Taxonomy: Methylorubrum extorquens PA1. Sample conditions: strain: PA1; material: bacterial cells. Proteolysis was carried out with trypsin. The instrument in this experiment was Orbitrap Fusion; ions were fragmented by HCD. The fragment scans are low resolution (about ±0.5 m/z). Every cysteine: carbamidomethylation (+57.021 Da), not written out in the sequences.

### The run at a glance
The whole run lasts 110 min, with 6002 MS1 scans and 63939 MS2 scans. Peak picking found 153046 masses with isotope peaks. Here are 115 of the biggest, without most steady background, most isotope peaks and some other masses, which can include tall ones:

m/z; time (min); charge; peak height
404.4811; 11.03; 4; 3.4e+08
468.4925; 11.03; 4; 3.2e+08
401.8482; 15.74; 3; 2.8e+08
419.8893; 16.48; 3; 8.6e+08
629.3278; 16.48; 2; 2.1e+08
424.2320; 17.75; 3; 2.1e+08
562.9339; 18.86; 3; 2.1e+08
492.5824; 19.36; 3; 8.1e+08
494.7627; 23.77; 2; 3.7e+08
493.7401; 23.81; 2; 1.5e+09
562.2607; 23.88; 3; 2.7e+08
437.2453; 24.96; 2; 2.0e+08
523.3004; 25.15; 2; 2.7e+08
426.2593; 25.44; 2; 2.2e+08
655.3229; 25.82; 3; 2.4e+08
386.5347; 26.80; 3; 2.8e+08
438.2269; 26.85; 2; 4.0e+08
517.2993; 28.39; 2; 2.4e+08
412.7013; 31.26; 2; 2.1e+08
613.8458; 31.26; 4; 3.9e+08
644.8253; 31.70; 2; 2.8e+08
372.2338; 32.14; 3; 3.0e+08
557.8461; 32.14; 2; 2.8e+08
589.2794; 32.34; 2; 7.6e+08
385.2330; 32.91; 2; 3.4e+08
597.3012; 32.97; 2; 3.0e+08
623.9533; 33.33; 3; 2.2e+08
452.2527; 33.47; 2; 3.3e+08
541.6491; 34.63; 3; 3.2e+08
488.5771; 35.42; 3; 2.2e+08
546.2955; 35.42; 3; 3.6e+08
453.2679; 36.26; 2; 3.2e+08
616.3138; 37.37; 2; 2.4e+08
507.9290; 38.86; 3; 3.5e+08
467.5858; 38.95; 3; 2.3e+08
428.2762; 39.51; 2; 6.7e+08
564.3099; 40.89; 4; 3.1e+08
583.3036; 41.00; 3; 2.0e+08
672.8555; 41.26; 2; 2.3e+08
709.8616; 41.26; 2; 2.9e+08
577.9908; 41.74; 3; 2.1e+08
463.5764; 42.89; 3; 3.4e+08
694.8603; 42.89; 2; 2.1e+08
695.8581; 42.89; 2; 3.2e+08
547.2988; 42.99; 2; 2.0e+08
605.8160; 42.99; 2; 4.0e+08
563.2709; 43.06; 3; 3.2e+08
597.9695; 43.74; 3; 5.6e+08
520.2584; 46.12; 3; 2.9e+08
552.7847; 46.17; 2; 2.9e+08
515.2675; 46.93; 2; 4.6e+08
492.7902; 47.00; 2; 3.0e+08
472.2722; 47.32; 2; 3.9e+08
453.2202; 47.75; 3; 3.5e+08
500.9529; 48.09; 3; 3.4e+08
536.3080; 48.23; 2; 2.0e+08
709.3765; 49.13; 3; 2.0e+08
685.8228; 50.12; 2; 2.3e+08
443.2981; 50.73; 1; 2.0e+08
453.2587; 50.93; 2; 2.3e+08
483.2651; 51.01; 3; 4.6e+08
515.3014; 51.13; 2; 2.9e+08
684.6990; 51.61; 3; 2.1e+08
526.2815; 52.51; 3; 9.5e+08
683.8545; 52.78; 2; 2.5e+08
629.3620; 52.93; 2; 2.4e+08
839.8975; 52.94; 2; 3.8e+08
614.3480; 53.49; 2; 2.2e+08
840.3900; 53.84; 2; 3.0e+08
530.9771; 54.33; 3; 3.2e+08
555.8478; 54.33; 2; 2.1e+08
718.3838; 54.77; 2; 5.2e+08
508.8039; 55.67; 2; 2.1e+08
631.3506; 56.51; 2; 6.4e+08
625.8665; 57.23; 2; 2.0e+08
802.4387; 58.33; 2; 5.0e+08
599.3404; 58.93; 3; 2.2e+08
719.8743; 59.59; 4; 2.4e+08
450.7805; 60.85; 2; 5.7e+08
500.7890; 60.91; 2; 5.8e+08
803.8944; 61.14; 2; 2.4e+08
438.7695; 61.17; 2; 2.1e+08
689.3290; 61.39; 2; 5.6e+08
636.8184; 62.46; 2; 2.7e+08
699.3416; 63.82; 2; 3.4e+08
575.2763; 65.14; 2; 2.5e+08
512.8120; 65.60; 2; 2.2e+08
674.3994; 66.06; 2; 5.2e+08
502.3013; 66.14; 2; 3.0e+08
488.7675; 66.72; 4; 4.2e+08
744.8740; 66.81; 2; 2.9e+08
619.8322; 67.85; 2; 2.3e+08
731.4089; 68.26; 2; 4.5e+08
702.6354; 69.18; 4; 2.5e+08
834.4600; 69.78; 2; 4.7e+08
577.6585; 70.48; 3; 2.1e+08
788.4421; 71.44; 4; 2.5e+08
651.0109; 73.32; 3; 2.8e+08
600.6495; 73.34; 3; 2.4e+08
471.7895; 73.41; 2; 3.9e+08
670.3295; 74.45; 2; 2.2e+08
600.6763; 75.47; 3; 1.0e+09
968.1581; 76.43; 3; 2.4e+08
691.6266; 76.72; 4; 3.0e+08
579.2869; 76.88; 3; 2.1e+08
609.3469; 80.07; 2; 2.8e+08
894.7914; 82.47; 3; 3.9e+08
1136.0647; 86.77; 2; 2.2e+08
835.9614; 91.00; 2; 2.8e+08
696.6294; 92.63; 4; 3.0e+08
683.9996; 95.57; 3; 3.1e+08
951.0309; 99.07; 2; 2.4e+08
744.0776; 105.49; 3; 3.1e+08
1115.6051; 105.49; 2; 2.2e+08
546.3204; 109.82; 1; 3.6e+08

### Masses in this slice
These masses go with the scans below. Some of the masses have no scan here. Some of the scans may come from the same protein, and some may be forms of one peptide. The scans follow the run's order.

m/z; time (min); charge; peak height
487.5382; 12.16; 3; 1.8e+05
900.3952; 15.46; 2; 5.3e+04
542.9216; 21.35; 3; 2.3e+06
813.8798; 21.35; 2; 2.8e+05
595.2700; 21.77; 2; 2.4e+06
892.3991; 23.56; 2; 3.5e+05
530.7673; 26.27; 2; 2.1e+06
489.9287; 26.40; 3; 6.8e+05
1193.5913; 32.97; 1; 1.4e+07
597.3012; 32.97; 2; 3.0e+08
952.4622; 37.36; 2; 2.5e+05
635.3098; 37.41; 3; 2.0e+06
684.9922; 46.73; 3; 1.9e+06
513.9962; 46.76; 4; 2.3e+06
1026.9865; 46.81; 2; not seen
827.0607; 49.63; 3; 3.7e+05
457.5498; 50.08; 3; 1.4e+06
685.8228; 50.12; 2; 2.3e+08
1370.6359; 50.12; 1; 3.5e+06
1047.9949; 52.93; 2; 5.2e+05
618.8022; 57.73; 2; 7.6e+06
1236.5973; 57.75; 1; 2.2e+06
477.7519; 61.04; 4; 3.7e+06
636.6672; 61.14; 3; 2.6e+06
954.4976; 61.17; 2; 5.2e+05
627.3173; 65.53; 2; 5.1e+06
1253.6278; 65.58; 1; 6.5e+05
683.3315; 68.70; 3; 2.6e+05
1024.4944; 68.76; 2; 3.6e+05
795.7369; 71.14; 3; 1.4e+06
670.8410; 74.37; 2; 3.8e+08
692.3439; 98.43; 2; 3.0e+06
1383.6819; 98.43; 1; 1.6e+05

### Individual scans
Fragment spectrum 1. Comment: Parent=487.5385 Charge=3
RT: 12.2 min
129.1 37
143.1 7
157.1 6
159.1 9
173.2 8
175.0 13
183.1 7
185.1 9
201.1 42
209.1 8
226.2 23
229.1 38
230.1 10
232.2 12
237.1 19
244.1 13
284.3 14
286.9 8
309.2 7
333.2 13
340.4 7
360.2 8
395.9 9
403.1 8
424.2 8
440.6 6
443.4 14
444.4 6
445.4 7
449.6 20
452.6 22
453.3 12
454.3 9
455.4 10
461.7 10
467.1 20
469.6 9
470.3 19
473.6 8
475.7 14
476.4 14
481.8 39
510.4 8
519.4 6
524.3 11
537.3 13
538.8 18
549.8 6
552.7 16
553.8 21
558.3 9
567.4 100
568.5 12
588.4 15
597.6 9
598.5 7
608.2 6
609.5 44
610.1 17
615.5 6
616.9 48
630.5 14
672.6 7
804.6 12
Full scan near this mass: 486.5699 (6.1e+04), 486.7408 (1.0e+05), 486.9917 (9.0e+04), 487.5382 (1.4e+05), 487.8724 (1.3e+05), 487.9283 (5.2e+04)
Sequences that fit:
1. VEVGGDGGCCHTGR (high, 99%)
From: Phosphoribosyl-AMP cyclohydrolase (hisI, A0A1S1P026, Methylorubrum extorquens)
Peak labels: 157.1 [y1-H2O], 175.0 [y1], 201.1 [a2], 229.1 [b2], 232.2 [y2], 333.2 [y3], 395.9 [y6 2+], 452.6 [y8 2+], 470.3 [y4], 481.8 [prec-H2O 3+], 510.4 [y9 2+], 538.8 [y10 2+], 567.4 [y11 2+], 615.5 [b12 2+], 616.9 [y12 2+], 630.5 [y5]

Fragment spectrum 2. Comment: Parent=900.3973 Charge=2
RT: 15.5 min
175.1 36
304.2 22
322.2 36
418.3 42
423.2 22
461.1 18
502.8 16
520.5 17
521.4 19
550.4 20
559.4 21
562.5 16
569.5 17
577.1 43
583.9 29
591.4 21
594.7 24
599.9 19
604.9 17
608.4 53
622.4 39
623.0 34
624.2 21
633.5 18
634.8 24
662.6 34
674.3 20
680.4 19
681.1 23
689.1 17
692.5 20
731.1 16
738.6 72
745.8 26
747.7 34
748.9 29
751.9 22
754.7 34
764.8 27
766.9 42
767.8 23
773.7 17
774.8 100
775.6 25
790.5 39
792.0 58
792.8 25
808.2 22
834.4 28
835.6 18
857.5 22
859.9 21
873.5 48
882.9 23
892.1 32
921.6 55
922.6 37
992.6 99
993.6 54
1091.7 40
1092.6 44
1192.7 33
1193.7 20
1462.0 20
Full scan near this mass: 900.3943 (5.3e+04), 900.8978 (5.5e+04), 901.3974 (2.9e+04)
Sequences that fit:
1. SSM[Oxidation]TNATVASSNAGSGGER (high, 99%)
From: Metal ABC transporter permease (BK022_21335, A0A1S1P1U2, Methylorubrum extorquens)
Peak labels: 175.1 [b2 or y1], 304.2 [y2 or b3-H2O], 322.2 [b3], 418.3 [y4], 423.2 [b4], 520.5 [b5-NH3], 562.5 [y6], 591.4 [b6-NH3], 608.4 [b6], 633.5 [y7], 692.5 [b7-NH3], 731.1 [y16-H2O 2+], 747.7 [y8], 790.5 [b8-H2O], 834.4 [y9], 921.6 [y10], 922.6 [y10 iso1], 992.6 [y11], 993.6 [y11 iso1], 1091.7 [y12], 1192.7 [y13], 1193.7 [y13 iso1]

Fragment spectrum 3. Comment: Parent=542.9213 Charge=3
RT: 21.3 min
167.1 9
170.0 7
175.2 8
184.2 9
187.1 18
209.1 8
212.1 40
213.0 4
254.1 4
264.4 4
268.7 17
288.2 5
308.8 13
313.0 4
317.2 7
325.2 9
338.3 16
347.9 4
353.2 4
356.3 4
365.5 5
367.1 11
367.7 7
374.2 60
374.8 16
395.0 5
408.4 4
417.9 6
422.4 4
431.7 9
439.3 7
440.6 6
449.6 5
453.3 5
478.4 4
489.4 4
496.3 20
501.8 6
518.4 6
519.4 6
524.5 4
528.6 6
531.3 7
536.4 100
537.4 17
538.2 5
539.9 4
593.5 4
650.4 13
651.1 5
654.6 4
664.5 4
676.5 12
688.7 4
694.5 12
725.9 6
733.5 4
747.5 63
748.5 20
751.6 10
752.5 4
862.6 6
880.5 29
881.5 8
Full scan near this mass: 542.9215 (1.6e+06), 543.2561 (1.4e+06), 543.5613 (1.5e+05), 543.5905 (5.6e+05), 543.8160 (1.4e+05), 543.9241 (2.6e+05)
Sequences that fit:
1. AHETGPTGEPNPTYR (high, 99%)
From: Molybdopterin-synthase adenylyltransferase (Mchl_1914, B7KVA6, Methylorubrum extorquens)
Peak labels: 175.2 [y1], 209.1 [b2], 268.7 [y4 2+], 338.3 [y2 or b3], 347.9 [b7 2+], 374.2 [y6 2+], 478.4 [b5-H2O], 489.4 [b10 2+], 496.3 [b5], 536.4 [y4], 537.4 [y4 iso1], 650.4 [y5], 694.5 [b7], 747.5 [y6], 748.5 [y6 iso1], 880.5 [b9], 881.5 [b9 iso1]

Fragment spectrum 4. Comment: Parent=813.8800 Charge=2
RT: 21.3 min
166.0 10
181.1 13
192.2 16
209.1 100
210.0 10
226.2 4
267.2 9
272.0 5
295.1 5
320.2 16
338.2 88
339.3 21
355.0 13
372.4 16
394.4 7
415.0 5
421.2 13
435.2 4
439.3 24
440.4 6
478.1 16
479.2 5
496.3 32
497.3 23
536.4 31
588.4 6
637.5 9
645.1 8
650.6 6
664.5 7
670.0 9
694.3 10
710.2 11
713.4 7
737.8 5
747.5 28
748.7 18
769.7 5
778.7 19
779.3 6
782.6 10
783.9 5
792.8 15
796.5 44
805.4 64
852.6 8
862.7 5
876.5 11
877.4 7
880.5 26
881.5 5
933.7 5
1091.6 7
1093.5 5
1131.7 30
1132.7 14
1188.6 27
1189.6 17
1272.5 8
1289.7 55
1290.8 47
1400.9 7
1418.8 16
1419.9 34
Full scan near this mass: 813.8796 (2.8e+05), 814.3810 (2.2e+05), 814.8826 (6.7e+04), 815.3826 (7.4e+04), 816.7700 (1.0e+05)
Same neutral mass as scan 3, in a different charge state and at about the same time. Shared peaks include scan 3's b2, b5, b7, b9, y4, y5 and y6.
Sequences that fit:
1. AHETGPTGEPNPTYR (high, 99%)
From: Molybdopterin-synthase adenylyltransferase (Mchl_1914, B7KVA6, Methylorubrum extorquens)
Peak labels: 181.1 [a2], 209.1 [b2], 320.2 [b3-H2O], 338.2 [b3 or y2], 421.2 [b4-H2O or y3-H2O], 439.3 [y3 or b4], 496.3 [b5], 536.4 [y4], 650.6 [y5], 694.3 [b7], 710.2 [y13 2+], 747.5 [y6], 748.7 [y6 iso1], 778.7 [y14 2+], 876.5 [y7], 877.4 [y7 iso1], 880.5 [b9], 881.5 [b9 iso1], 1091.6 [b11], 1131.7 [y10], 1132.7 [y10 iso1], 1188.6 [y11 or b12], 1289.7 [y12], 1290.8 [y12 iso1], 1400.9 [y13-H2O], 1418.8 [y13]

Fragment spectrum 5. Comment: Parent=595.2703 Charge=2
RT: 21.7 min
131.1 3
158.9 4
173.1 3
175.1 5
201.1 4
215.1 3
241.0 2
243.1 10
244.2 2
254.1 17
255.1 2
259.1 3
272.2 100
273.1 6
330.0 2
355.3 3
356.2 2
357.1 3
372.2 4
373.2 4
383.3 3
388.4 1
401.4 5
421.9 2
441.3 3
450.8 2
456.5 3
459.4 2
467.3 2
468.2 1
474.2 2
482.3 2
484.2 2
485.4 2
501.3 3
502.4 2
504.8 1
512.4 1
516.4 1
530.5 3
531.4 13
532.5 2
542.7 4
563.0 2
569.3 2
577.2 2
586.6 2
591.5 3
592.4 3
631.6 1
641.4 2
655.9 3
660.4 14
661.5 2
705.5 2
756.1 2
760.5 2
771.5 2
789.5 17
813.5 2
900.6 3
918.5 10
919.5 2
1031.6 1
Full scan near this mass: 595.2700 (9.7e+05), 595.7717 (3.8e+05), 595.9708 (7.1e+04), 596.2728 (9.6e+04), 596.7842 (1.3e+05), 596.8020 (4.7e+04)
Sequences that fit:
1. ASLEEEGSDPR (high, 99%)
From: DUF6894 domain-containing protein (TK0001_5283, A0A2N9AX14, Methylorubrum extorquens)
Peak labels: 131.1 [a2], 272.2 [b3 or y2], 383.3 [b4-H2O], 401.4 [b4], 530.5 [b5], 531.4 [y5], 532.5 [y5 iso1], 660.4 [y6], 661.5 [y6 iso1], 789.5 [y7], 918.5 [y8 or b9]

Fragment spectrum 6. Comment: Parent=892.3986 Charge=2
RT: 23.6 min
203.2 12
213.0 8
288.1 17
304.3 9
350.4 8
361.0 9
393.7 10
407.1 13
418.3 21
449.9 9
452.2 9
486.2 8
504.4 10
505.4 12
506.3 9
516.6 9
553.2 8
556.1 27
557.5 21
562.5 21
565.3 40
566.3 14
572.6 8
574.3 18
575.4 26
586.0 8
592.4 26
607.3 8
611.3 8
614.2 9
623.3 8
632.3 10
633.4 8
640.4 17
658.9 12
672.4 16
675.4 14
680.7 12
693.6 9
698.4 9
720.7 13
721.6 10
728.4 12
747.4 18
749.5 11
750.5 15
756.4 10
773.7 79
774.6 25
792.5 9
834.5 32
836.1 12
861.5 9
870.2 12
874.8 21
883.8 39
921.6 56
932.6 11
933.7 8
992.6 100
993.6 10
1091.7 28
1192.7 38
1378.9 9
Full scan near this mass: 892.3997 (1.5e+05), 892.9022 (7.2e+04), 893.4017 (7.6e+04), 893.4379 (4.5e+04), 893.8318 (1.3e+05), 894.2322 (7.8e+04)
Compared with scan 2, this peptide measures about 16.00 Da lighter. The peaks in common include scan 2's y6, y7, y8, y9, y10, y11, y12 and y13. Shifted by that mass: scan 2's b6 to 592.4.
Sequences that fit:
1. SSMTNATVASSNAGSGGER (high, 99%)
From: Metal ABC transporter permease (BK022_21335, A0A1S1P1U2, Methylorubrum extorquens)
Peak labels: 304.3 [y2], 418.3 [y4], 504.4 [b5-NH3], 505.4 [y5], 562.5 [y6], 574.3 [b6-H2O], 575.4 [b6-NH3], 592.4 [b6], 633.4 [y7], 675.4 [b7-H2O], 747.4 [y8], 792.5 [b8], 834.5 [y9], 883.8 [prec-H2O 2+], 921.6 [y10], 932.6 [b10-H2O], 933.7 [b10-H2O iso1], 992.6 [y11], 993.6 [y11 iso1], 1091.7 [y12], 1192.7 [y13]

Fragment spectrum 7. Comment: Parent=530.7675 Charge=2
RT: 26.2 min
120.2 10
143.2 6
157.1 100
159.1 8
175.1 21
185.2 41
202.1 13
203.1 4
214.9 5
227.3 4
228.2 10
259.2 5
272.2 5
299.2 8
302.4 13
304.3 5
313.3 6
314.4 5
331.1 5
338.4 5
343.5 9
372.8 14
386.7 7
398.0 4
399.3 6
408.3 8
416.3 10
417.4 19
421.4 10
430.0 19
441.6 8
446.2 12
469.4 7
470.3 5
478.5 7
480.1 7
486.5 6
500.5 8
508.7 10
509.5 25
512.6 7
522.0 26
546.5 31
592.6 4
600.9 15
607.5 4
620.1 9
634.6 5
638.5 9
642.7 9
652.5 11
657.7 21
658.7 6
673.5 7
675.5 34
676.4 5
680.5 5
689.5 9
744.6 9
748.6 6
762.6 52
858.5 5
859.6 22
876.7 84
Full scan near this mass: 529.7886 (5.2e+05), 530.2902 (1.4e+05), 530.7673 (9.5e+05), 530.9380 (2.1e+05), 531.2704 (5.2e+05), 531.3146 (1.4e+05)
Sequences that fit:
1. ALNSEEIER (high, 99%)
From: Molybdopterin-synthase adenylyltransferase (Mchl_1914, B7KVA6, Methylorubrum extorquens)
Peak labels: 157.1 [a2 or y1-H2O], 175.1 [y1], 185.2 [b2], 299.2 [b3], 304.3 [y2], 338.4 [y5 2+], 417.4 [y3], 430.0 [y7-H2O 2+], 522.0 [prec-H2O 2+], 546.5 [y4], 675.5 [y5], 676.4 [y5 iso1], 762.6 [y6], 859.6 [y7-NH3], 876.7 [y7]

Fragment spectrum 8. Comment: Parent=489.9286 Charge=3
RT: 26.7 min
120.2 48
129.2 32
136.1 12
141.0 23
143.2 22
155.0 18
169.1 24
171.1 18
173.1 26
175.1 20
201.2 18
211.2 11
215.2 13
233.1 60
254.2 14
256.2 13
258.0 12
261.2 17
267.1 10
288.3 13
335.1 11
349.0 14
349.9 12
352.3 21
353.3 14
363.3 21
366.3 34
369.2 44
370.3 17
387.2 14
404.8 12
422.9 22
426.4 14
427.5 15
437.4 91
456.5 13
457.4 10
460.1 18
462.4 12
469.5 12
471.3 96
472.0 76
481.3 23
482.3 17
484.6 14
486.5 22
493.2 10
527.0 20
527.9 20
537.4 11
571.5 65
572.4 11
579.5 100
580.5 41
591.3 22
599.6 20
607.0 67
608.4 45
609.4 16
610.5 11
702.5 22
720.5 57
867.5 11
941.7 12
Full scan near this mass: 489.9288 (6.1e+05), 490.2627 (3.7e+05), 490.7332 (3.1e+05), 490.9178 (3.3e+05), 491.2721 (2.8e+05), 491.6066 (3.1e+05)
Sequences that fit:
1. TGPAAEPAGHPLPPR (high, 99%)
From: Molybdopterin-synthase adenylyltransferase (Mchl_1914, B7KVA6, Methylorubrum extorquens)
Peak labels: 141.0 [b2-H2O], 175.1 [y1], 254.2 [y2-H2O], 256.2 [b3], 369.2 [y3], 387.2 [y7 2+], 422.9 [y8 2+], 437.4 [y13 3+], 456.5 [y14 3+], 471.3 [y9 2+], 571.5 [y11 2+], 579.5 [y5], 580.5 [y5 iso1], 607.0 [y12 2+], 941.7 [y9]

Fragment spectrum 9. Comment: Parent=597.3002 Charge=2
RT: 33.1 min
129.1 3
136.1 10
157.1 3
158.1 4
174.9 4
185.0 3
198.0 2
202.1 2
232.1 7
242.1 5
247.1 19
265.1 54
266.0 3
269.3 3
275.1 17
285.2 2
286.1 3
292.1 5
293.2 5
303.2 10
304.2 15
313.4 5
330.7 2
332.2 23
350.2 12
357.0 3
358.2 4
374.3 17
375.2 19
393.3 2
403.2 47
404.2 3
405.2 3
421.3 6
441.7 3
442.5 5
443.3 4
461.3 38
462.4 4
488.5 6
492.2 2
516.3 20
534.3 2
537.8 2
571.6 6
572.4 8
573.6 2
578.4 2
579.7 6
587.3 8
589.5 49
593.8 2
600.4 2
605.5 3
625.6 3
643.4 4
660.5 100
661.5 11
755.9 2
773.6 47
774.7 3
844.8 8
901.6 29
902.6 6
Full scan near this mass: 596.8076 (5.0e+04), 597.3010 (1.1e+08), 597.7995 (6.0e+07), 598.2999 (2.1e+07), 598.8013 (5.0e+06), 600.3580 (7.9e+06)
Sequences that fit:
1. EYGALAQSAAGR (high, 99%)
From: Phasin (KEC54_12575, A0AAX3WLM2, Methylorubrum extorquens)
Peak labels: 136.1 [Y immonium], 157.1 [y1-H2O], 232.1 [y2], 265.1 [a2], 275.1 [b2-H2O], 285.2 [y3-H2O], 293.2 [b2], 303.2 [y3], 332.2 [b3-H2O], 350.2 [b3], 374.3 [y4], 393.3 [a4], 403.2 [b4-H2O], 404.2 [b4-H2O iso1], 421.3 [b4], 461.3 [y5], 462.4 [y5 iso1], 516.3 [b5-H2O], 534.3 [b5], 572.4 [y6-NH3], 589.5 [y6], 605.5 [b6], 643.4 [y7-NH3], 660.5 [y7], 661.5 [y7 iso1], 773.6 [y8], 774.7 [y8 iso1], 844.8 [y9], 901.6 [y10], 902.6 [y10 iso1]

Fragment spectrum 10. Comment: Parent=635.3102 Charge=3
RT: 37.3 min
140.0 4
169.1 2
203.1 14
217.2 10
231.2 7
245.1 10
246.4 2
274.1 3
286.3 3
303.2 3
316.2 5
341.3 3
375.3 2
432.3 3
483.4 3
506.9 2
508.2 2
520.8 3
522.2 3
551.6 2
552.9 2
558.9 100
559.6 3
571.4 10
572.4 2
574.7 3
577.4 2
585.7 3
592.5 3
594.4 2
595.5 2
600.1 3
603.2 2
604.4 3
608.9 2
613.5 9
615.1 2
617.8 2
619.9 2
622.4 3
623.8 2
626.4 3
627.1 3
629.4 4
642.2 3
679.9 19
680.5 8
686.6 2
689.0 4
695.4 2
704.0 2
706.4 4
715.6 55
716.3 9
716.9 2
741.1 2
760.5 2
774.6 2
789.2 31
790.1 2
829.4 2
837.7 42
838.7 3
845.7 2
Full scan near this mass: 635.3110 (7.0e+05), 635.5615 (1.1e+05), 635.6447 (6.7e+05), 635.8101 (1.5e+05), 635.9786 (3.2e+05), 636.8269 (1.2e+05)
Sequences that fit:
1. TEPFASPGTRAEVEEGAR (high, 99%)
From: Phosphoribosyl-AMP cyclohydrolase (hisI, A0A1S1P026, Methylorubrum extorquens)
Peak labels: 203.1 [a2], 231.2 [b2], 303.2 [y3], 432.3 [y4], 679.9 [y13 2+], 715.6 [y14 2+], 789.2 [y15 2+ or y7], 837.7 [y16 2+]

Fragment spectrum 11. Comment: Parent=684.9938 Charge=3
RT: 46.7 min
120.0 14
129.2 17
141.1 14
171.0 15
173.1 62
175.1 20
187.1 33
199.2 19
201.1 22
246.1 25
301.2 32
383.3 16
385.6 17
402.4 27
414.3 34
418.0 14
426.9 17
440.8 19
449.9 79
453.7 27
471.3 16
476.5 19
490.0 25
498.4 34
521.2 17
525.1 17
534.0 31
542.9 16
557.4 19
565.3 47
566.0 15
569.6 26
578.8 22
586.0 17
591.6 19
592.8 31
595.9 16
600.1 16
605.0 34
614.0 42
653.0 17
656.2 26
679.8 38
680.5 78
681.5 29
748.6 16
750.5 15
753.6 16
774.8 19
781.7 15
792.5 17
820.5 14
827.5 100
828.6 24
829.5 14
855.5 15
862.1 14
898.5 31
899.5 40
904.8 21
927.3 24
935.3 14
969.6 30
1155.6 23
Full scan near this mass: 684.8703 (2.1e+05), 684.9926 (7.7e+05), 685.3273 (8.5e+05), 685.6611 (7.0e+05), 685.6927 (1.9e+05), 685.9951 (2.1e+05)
Sequences that fit:
1. SLDHTKTN[Deamidated]ADAAFDYVQR (fairly high, 90%)
From: Phasin (KEC54_12575, A0AAX3WLM2, Methylorubrum extorquens)
Peak labels: 120.0 [F immonium], 173.1 [a2], 175.1 [y1], 201.1 [b2], 402.4 [y3], 414.3 [y6 2+], 449.9 [b8 2+ or y7 2+], 534.0 [b10-H2O 2+ or y9-H2O 2+], 542.9 [b10 2+ or y9 2+], 565.3 [y4], 569.6 [b11-H2O 2+ or y10-H2O 2+], 605.0 [b12-H2O 2+], 614.0 [b12 2+], 680.5 [y5], 681.5 [y5 iso1], 750.5 [y13 2+], 827.5 [y6], 828.6 [y6 iso1], 898.5 [y7 or b8], 927.3 [y16 2+], 969.6 [y8 or b9], 1155.6 [y10 or b11]

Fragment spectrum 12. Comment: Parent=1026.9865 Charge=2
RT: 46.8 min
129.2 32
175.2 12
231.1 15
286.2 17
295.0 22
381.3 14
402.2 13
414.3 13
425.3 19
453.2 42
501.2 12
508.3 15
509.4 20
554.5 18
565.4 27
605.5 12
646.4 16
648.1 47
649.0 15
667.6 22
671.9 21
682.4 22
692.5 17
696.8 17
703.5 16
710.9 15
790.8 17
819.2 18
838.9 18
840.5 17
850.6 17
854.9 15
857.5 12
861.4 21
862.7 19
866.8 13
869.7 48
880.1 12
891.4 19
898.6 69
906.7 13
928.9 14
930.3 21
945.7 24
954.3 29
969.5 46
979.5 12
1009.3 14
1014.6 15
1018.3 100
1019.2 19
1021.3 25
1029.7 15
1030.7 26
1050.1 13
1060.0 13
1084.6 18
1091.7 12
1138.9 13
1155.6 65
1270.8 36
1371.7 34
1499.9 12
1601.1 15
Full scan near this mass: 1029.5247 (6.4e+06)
Same neutral mass as scan 11, in a different charge state and at about the same time. Recurring here: that scan's y1, y3 and y4.
Sequences that fit:
1. SLDHTKTN[Deamidated]ADAAFDYVQR (high, 98%)
From: Phasin (KEC54_12575, A0AAX3WLM2, Methylorubrum extorquens)
Peak labels: 175.2 [y1], 286.2 [y2-NH3], 402.2 [y3], 425.3 [a4], 453.2 [b4], 554.5 [b5], 565.4 [y4], 682.4 [b6], 869.7 [y15 2+], 898.6 [y7], 969.5 [y8 or b9], 1018.3 [prec-H2O 2+], 1084.6 [y9 or b10], 1155.6 [y10], 1270.8 [y11], 1371.7 [y12], 1499.9 [y13]

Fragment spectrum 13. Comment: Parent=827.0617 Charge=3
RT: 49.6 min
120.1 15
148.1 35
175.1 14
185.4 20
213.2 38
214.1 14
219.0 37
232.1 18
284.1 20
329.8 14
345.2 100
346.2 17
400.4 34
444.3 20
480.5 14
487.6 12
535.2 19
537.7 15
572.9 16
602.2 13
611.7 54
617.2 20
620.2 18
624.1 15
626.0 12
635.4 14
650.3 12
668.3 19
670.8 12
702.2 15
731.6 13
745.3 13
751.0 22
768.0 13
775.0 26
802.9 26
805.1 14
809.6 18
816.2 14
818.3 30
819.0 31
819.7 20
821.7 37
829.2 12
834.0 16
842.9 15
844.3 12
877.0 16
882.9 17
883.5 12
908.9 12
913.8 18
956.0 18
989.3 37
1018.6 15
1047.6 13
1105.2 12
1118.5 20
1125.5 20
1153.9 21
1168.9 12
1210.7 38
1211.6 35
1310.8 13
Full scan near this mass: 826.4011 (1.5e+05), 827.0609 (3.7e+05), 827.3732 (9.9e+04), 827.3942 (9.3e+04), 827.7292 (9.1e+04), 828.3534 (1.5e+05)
Sequences that fit:
1. GTAEGHYGWDAIPDHTTGGGGPVVK (fairly high, 90%)
From: Metal ABC transporter permease (BK022_21335, A0A1S1P1U2, Methylorubrum extorquens)
Peak labels: 345.2 [y3], 480.5 [b9 2+], 535.2 [b6-H2O], 537.7 [b10 2+], 611.7 [y13 2+], 668.3 [y14 2+], 751.0 [y22 3+], 882.9 [y18 2+], 1125.5 [y22 2+]

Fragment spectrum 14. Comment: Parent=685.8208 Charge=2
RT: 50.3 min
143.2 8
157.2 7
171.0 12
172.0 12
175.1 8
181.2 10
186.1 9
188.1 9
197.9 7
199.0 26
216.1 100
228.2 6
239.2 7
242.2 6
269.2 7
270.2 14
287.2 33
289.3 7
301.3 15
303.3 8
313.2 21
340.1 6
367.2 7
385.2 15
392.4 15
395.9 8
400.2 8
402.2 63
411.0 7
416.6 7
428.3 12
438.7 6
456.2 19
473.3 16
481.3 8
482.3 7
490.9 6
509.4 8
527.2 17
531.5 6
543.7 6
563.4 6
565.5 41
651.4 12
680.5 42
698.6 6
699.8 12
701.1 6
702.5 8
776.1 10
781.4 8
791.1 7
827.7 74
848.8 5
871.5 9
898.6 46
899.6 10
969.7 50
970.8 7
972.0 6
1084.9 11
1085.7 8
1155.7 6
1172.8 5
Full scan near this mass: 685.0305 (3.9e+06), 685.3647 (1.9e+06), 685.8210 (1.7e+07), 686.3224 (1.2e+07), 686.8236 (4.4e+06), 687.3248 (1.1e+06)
Relative to scan 12, this peptide measures about 682.33 Da lighter. The peaks in common include that scan's y1, y4, y7 and y10.
Sequences that fit:
1. TNADAAFDYVQR (high, 99%)
From: Phasin (KEC54_12575, A0AAX3WLM2, Methylorubrum extorquens)
Peak labels: 157.2 [y1-H2O], 175.1 [y1], 188.1 [a2], 216.1 [b2], 269.2 [b3-H2O], 270.2 [b3-NH3], 287.2 [b3], 303.3 [y2], 385.2 [b4-NH3], 402.2 [b4 or y3], 456.2 [b5-NH3], 473.3 [b5], 565.5 [y4], 680.5 [y5], 827.7 [y6], 898.6 [y7], 899.6 [y7 iso1], 969.7 [y8], 970.8 [y8 iso1], 1155.7 [y10]

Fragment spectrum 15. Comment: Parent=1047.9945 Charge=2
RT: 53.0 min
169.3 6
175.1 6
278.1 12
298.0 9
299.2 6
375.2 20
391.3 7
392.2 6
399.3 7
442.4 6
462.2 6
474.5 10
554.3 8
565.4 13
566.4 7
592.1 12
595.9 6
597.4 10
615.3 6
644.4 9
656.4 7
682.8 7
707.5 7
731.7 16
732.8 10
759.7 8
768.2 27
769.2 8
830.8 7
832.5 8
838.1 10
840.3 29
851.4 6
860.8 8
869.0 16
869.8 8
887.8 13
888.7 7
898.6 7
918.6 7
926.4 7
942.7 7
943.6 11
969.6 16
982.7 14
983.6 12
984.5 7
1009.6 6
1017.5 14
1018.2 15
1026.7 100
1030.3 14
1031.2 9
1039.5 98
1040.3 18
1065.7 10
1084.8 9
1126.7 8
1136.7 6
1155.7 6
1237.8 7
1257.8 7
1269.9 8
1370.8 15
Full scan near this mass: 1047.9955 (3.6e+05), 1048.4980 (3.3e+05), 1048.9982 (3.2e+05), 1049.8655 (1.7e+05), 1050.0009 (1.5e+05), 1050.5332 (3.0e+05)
Against scan 12, the neutral mass is about 42.02 Da heavier. The peaks in common include scan 12's y1, y4, y7 and y10.
Sequences that fit:
1. [Carbamyl]-SLDHTKTNADAAFDYVQR (fairly high, 85%)
From: Phasin (KEC54_12575, A0AAX3WLM2, Methylorubrum extorquens)
Peak labels: 175.1 [y1], 565.4 [y4], 597.4 [b5], 707.5 [b6-H2O], 869.0 [y15 2+], 898.6 [y7], 969.6 [y8], 1084.8 [y9], 1126.7 [b10], 1155.7 [y10], 1269.9 [y11], 1370.8 [y12]

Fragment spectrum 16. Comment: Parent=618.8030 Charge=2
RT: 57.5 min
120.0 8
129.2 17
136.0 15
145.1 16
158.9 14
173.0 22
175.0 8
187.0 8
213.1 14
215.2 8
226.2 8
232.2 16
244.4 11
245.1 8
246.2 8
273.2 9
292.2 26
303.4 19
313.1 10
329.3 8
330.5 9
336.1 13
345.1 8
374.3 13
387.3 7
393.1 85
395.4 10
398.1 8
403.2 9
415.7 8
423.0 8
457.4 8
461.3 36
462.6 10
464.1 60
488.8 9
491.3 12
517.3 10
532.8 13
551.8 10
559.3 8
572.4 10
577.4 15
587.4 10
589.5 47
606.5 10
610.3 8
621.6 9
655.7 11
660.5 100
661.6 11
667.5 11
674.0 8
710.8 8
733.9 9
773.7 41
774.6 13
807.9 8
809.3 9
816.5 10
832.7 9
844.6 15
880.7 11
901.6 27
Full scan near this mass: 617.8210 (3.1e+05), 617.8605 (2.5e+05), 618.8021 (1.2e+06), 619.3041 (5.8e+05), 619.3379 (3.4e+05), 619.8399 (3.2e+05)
Relative to scan 9, the neutral mass is about 43.01 Da heavier. Shared peaks include scan 9's y3, y4, y5, y6, y7, y8, y9 and y10. Shifted by that mass: scan 9's b2 to 336.1, b3 to 393.1, b4 to 464.1, b5 to 577.4.
Sequences that fit:
1. [Carbamyl]-EYGALAQSAAGR (fairly high, 90%)
From: Phasin (KEC54_12575, A0AAX3WLM2, Methylorubrum extorquens)
Peak labels: 136.0 [Y immonium], 145.1 [a1], 173.0 [b1], 215.2 [y2-NH3], 232.2 [y2], 303.4 [y3], 336.1 [b2], 374.3 [y4], 387.3 [y8 2+], 393.1 [b3], 423.0 [y9 2+], 461.3 [y5], 464.1 [b4], 559.3 [b5-H2O], 572.4 [y6-NH3], 577.4 [b5], 589.5 [y6], 660.5 [y7], 661.6 [y7 iso1], 773.7 [y8], 774.6 [y8 iso1], 844.6 [y9], 901.6 [y10]

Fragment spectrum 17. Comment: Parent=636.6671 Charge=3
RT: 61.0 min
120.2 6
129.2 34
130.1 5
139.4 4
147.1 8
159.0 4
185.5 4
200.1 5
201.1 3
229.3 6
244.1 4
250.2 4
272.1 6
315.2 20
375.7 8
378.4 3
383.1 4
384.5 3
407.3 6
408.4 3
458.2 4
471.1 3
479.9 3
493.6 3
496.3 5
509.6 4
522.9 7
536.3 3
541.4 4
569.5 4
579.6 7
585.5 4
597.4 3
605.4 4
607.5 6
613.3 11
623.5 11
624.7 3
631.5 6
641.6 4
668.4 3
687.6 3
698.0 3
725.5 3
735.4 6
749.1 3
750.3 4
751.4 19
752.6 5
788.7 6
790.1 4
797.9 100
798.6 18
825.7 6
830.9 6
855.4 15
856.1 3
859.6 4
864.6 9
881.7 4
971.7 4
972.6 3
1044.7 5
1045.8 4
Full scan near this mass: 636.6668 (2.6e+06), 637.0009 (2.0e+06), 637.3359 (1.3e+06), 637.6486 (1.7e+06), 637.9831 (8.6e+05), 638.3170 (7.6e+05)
Sequences that fit:
1. AKDPREAFEIQSEFLK (high, 99%)
From: Phasin (KEC54_12575, A0AAX3WLM2, Methylorubrum extorquens)
Peak labels: 120.2 [F immonium], 129.2 [y1-H2O], 147.1 [y1], 200.1 [b2], 315.2 [b3], 407.3 [y3], 522.9 [b9 2+], 536.3 [y4], 605.4 [y5-H2O], 613.3 [y15 3+], 623.5 [y5], 749.1 [y12 2+], 751.4 [y6 or b13 2+], 797.9 [y13 2+], 855.4 [y14 2+], 864.6 [y7], 881.7 [b15 2+]

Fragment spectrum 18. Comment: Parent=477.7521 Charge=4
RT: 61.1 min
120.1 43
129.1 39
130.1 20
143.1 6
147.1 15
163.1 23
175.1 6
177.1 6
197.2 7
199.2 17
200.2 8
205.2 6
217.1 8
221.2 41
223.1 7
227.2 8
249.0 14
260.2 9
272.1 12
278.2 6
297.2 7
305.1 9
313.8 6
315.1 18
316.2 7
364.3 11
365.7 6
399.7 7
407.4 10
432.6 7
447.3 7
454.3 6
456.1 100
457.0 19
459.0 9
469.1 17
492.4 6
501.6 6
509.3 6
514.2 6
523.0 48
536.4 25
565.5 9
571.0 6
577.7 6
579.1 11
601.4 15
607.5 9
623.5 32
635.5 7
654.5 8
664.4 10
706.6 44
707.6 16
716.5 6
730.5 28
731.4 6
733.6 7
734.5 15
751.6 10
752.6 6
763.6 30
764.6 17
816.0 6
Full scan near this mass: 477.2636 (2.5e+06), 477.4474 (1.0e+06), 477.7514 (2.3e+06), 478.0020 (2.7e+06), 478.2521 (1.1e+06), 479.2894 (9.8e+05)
The same neutral mass as scan 17, at another charge and at about the same time. Recurring here: scan 17's b3, b9 2+, y1, y3, y4 and y5.
Sequences that fit:
1. AKDPREAFEIQSEFLK (high, 99%)
From: Phasin (KEC54_12575, A0AAX3WLM2, Methylorubrum extorquens)
Peak labels: 120.1 [F immonium], 129.1 [y1-H2O], 147.1 [y1], 260.2 [y2], 297.2 [b3-H2O], 315.1 [b3], 407.4 [y3], 523.0 [b9 2+], 536.4 [y4], 623.5 [y5], 751.6 [y6 or b13 2+]

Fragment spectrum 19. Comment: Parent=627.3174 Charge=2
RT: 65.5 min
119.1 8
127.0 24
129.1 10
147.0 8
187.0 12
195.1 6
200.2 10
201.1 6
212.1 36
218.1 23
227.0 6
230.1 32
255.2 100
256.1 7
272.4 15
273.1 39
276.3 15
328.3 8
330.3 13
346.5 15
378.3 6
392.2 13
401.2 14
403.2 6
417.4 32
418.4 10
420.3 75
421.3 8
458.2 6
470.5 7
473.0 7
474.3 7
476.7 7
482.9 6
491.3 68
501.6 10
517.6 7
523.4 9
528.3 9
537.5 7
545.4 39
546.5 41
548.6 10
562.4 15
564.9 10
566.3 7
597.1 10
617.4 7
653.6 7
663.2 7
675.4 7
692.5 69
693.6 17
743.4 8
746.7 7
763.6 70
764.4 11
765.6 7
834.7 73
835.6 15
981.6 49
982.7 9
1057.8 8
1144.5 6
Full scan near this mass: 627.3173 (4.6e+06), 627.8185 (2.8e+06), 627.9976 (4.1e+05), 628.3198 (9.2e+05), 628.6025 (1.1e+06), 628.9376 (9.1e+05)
Sequences that fit:
1. [Carbamyl]-TQFAAFQAQAK (fairly high, 90%)
From: Phasin (KEC54_12575, A0AAX3WLM2, Methylorubrum extorquens)
Peak labels: 129.1 [y1-H2O], 200.2 [y2-H2O], 218.1 [y2], 255.2 [b2-H2O], 273.1 [b2 or y5 2+], 328.3 [y3-H2O], 392.2 [a3], 403.2 [b3-NH3], 417.4 [y4], 418.4 [y4 iso1], 420.3 [b3], 421.3 [b3 iso1], 474.3 [b4-NH3], 491.3 [b4], 528.3 [y5-NH3], 545.4 [y5], 562.4 [b5], 675.4 [y6-NH3], 692.5 [y6], 693.6 [y6 iso1], 763.6 [y7], 764.4 [y7 iso1], 834.7 [y8], 835.6 [y8 iso1], 981.6 [y9], 982.7 [y9 iso1]

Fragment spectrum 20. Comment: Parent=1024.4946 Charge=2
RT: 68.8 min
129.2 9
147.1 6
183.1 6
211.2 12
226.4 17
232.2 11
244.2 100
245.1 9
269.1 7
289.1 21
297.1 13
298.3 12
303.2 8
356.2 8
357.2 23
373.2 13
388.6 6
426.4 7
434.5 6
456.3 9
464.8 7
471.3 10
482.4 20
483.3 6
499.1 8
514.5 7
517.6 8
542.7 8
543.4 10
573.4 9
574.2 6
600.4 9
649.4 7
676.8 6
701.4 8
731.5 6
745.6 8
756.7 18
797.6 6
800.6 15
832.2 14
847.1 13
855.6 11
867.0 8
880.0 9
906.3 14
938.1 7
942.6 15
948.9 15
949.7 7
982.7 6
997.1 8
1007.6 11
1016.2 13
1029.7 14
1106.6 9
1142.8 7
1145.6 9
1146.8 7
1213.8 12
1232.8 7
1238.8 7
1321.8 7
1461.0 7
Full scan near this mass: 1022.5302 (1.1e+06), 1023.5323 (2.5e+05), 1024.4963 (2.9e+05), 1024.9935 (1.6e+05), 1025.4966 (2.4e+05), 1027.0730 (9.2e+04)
Sequences that fit:
1. AGCVEACSALSSVGDQVIPK (high, 99%)
From: Transcriptional regulator (BK022_03505, Q8RP96, Methylorubrum extorquens)
Peak labels: 129.2 [b2 or y1-H2O], 147.1 [y1], 226.4 [y2-H2O], 244.2 [y2], 289.1 [b3], 357.2 [y3], 456.3 [y4], 499.1 [b5-H2O], 756.7 [y7], 855.6 [y8], 906.3 [b9], 942.6 [y9], 1029.7 [y10], 1106.6 [b11], 1142.8 [y11], 1213.8 [y12]

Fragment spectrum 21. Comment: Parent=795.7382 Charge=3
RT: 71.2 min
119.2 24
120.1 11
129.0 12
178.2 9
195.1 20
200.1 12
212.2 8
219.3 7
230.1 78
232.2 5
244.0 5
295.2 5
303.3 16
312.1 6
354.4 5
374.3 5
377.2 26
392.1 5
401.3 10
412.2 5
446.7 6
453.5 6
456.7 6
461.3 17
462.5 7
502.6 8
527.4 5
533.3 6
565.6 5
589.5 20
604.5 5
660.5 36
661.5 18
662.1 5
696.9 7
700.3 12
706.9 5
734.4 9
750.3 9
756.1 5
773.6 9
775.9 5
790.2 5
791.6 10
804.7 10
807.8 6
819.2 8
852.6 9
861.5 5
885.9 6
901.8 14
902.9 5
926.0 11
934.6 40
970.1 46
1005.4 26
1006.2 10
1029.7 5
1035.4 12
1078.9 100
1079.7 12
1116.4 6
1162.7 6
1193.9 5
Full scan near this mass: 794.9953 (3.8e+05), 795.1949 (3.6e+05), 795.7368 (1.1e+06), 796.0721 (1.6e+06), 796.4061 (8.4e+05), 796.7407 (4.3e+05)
Against scan 9, the neutral mass is about 1191.61 Da heavier. Recurring here: that scan's y2, y3, y4, y5, y6, y7, y8 and y10.
Sequences that fit:
1. TQFAAFQAQAKEYGALAQSAAGR (high, 99%)
From: Phasin (KEC54_12575, A0AAX3WLM2, Methylorubrum extorquens)
Peak labels: 212.2 [b2-H2O], 230.1 [b2], 232.2 [y2], 303.3 [y3], 374.3 [y4], 377.2 [b3], 461.3 [y5], 589.5 [y6], 660.5 [y7], 696.9 [y14 2+], 734.4 [b13-H2O 2+ or b13-NH3 2+], 773.6 [y8], 901.8 [y10], 902.9 [y10 iso1], 1005.4 [y20 2+], 1078.9 [y21 2+], 1193.9 [y12]

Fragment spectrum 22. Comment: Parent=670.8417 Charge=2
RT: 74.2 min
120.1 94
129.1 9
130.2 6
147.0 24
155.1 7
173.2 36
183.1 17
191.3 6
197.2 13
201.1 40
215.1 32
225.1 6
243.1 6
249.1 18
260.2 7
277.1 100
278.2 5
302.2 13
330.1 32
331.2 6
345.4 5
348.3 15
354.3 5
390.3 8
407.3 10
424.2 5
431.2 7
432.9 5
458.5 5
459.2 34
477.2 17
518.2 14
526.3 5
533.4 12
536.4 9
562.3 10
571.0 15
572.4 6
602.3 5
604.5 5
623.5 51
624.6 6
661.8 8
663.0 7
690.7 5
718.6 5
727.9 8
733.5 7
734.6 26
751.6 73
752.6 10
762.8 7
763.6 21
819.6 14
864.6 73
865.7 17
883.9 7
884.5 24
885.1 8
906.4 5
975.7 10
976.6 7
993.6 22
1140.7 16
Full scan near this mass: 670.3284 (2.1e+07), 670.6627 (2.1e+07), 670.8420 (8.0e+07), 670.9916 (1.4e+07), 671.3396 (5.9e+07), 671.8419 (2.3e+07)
Against scan 18, this peptide measures about 567.31 Da lighter. The peaks in common include that scan's y2, y3, y4 and y5.
Sequences that fit:
1. EAFEIQSEFLK (high, 99%)
From: Phasin (KEC54_12575, A0AAX3WLM2, Methylorubrum extorquens)
Peak labels: 120.1 [F immonium], 129.1 [y1-H2O], 173.2 [a2], 183.1 [b2-H2O], 201.1 [b2], 260.2 [y2], 330.1 [b3-H2O], 348.3 [b3], 390.3 [y3-NH3], 407.3 [y3], 432.9 [y7 2+], 459.2 [b4-H2O], 477.2 [b4], 536.4 [y4], 571.0 [y9 2+], 572.4 [b5-H2O], 623.5 [y5], 624.6 [y5 iso1], 661.8 [prec-H2O 2+], 718.6 [b6], 733.5 [y6-H2O], 751.6 [y6], 752.6 [y6 iso1], 864.6 [y7], 865.7 [y7 iso1], 975.7 [y8-H2O], 993.6 [y8], 1140.7 [y9]

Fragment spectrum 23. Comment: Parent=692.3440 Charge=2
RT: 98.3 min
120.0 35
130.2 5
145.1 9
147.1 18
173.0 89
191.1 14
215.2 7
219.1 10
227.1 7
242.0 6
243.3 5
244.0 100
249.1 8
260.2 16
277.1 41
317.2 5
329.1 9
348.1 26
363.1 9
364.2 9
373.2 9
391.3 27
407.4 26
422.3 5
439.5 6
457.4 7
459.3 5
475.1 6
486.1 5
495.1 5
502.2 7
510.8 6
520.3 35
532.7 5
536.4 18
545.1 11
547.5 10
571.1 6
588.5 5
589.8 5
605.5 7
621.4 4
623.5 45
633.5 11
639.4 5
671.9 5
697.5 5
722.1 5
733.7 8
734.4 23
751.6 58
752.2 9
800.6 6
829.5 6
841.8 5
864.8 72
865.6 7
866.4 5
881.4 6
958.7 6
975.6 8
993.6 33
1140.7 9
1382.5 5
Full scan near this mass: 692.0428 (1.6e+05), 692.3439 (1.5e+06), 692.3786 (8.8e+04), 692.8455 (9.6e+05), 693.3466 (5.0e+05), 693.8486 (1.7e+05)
Compared with scan 22, the neutral mass is about 43.00 Da heavier. Shared peaks include that scan's y3, y4, y5, y6, y7, y8, y9 and y9 2+. Shifted by that mass: that scan's b2 to 244.0, b3 to 391.3, b4 to 520.3.
Sequences that fit:
1. [Carbamyl]-EAFEIQSEFLK (fairly high, 90%)
From: Phasin (KEC54_12575, A0AAX3WLM2, Methylorubrum extorquens)
Peak labels: 120.0 [F immonium], 130.2 [y1-NH3], 145.1 [a1], 147.1 [y1], 173.0 [b1], 244.0 [b2], 260.2 [y2], 363.1 [a3], 373.2 [b3-H2O], 391.3 [b3], 407.4 [y3], 502.2 [b4-H2O], 520.3 [b4], 536.4 [y4], 571.1 [y9 2+], 623.5 [y5], 633.5 [b5], 734.4 [y6-NH3], 751.6 [y6], 864.8 [y7], 865.6 [y7 iso1], 975.6 [y8-H2O], 993.6 [y8], 1140.7 [y9]

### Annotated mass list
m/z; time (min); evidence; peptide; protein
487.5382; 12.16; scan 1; VEVGGDGGCCHTGR; hisI
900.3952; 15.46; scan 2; SSM[Oxidation]TNATVASSNAGSGGER; Metal ABC transporter permease (A0A1S1P1U2)
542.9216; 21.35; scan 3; AHETGPTGEPNPTYR; Molybdopterin-synthase adenylyltransferase (B7KVA6)
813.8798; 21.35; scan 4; AHETGPTGEPNPTYR; Molybdopterin-synthase adenylyltransferase (B7KVA6)
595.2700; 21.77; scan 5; ASLEEEGSDPR; DUF6894 domain-containing protein (A0A2N9AX14)
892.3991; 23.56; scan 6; SSMTNATVASSNAGSGGER; Metal ABC transporter permease (A0A1S1P1U2)
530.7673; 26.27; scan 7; ALNSEEIER; Molybdopterin-synthase adenylyltransferase (B7KVA6)
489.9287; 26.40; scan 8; TGPAAEPAGHPLPPR; Molybdopterin-synthase adenylyltransferase (B7KVA6)
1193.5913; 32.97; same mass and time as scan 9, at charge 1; EYGALAQSAAGR; Phasin (A0AAX3WLM2)
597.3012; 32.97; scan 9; EYGALAQSAAGR; Phasin (A0AAX3WLM2)
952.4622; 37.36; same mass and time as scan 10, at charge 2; TEPFASPGTRAEVEEGAR; hisI
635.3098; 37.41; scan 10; TEPFASPGTRAEVEEGAR; hisI
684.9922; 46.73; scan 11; SLDHTKTN[Deamidated]ADAAFDYVQR; Phasin (A0AAX3WLM2)
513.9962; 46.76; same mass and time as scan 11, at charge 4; SLDHTKTN[Deamidated]ADAAFDYVQR; Phasin (A0AAX3WLM2)
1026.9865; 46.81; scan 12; SLDHTKTN[Deamidated]ADAAFDYVQR; Phasin (A0AAX3WLM2)
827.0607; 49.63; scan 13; GTAEGHYGWDAIPDHTTGGGGPVVK; Metal ABC transporter permease (A0A1S1P1U2)
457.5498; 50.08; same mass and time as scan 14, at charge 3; TNADAAFDYVQR; Phasin (A0AAX3WLM2)
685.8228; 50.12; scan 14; TNADAAFDYVQR; Phasin (A0AAX3WLM2)
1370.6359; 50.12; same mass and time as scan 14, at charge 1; TNADAAFDYVQR; Phasin (A0AAX3WLM2)
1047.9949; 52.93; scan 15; [Carbamyl]-SLDHTKTNADAAFDYVQR; Phasin (A0AAX3WLM2)
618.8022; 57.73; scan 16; [Carbamyl]-EYGALAQSAAGR; Phasin (A0AAX3WLM2)
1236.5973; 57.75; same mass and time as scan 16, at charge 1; [Carbamyl]-EYGALAQSAAGR; Phasin (A0AAX3WLM2)
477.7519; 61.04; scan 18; AKDPREAFEIQSEFLK; Phasin (A0AAX3WLM2)
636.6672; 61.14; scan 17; AKDPREAFEIQSEFLK; Phasin (A0AAX3WLM2)
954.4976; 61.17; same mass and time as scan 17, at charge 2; AKDPREAFEIQSEFLK; Phasin (A0AAX3WLM2)
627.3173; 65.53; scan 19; [Carbamyl]-TQFAAFQAQAK; Phasin (A0AAX3WLM2)
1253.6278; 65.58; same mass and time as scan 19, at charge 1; [Carbamyl]-TQFAAFQAQAK; Phasin (A0AAX3WLM2)
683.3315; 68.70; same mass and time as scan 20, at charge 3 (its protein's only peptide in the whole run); AGCVEACSALSSVGDQVIPK; Transcriptional regulator (Q8RP96) (rests on one peptide)
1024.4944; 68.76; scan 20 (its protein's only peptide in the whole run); AGCVEACSALSSVGDQVIPK; Transcriptional regulator (Q8RP96) (rests on one peptide)
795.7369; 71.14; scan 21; TQFAAFQAQAKEYGALAQSAAGR; Phasin (A0AAX3WLM2)
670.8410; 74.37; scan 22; EAFEIQSEFLK; Phasin (A0AAX3WLM2)
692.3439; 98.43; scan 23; [Carbamyl]-EAFEIQSEFLK; Phasin (A0AAX3WLM2)
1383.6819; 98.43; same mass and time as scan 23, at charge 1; [Carbamyl]-EAFEIQSEFLK; Phasin (A0AAX3WLM2)

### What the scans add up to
- Scans 1 and 10: 2 peptides of Phosphoribosyl-AMP cyclohydrolase (hisI, A0A1S1P026, Methylorubrum extorquens). These scans cover residues 2-19 and 101-114 of its 140 residues.
- Scans 2, 6 and 13: 2 peptides of Metal ABC transporter permease (BK022_21335, A0A1S1P1U2, Methylorubrum extorquens). These scans cover residues 101-125 and 148-166 of its 232 residues.
- Scans 3, 4, 7 and 8: 3 peptides of Molybdopterin-synthase adenylyltransferase (Mchl_1914, B7KVA6, Methylorubrum extorquens). These scans cover residues 5-13, 168-182 and 261-275 of its 275 residues.
- Scans 9, 11, 12, 14, 15, 16, 17, 18, 19, 21, 22 and 23: 7 peptides of Phasin (KEC54_12575, A0AAX3WLM2, Methylorubrum extorquens). These scans cover residues 59-76 and 80-118 of its 118 residues.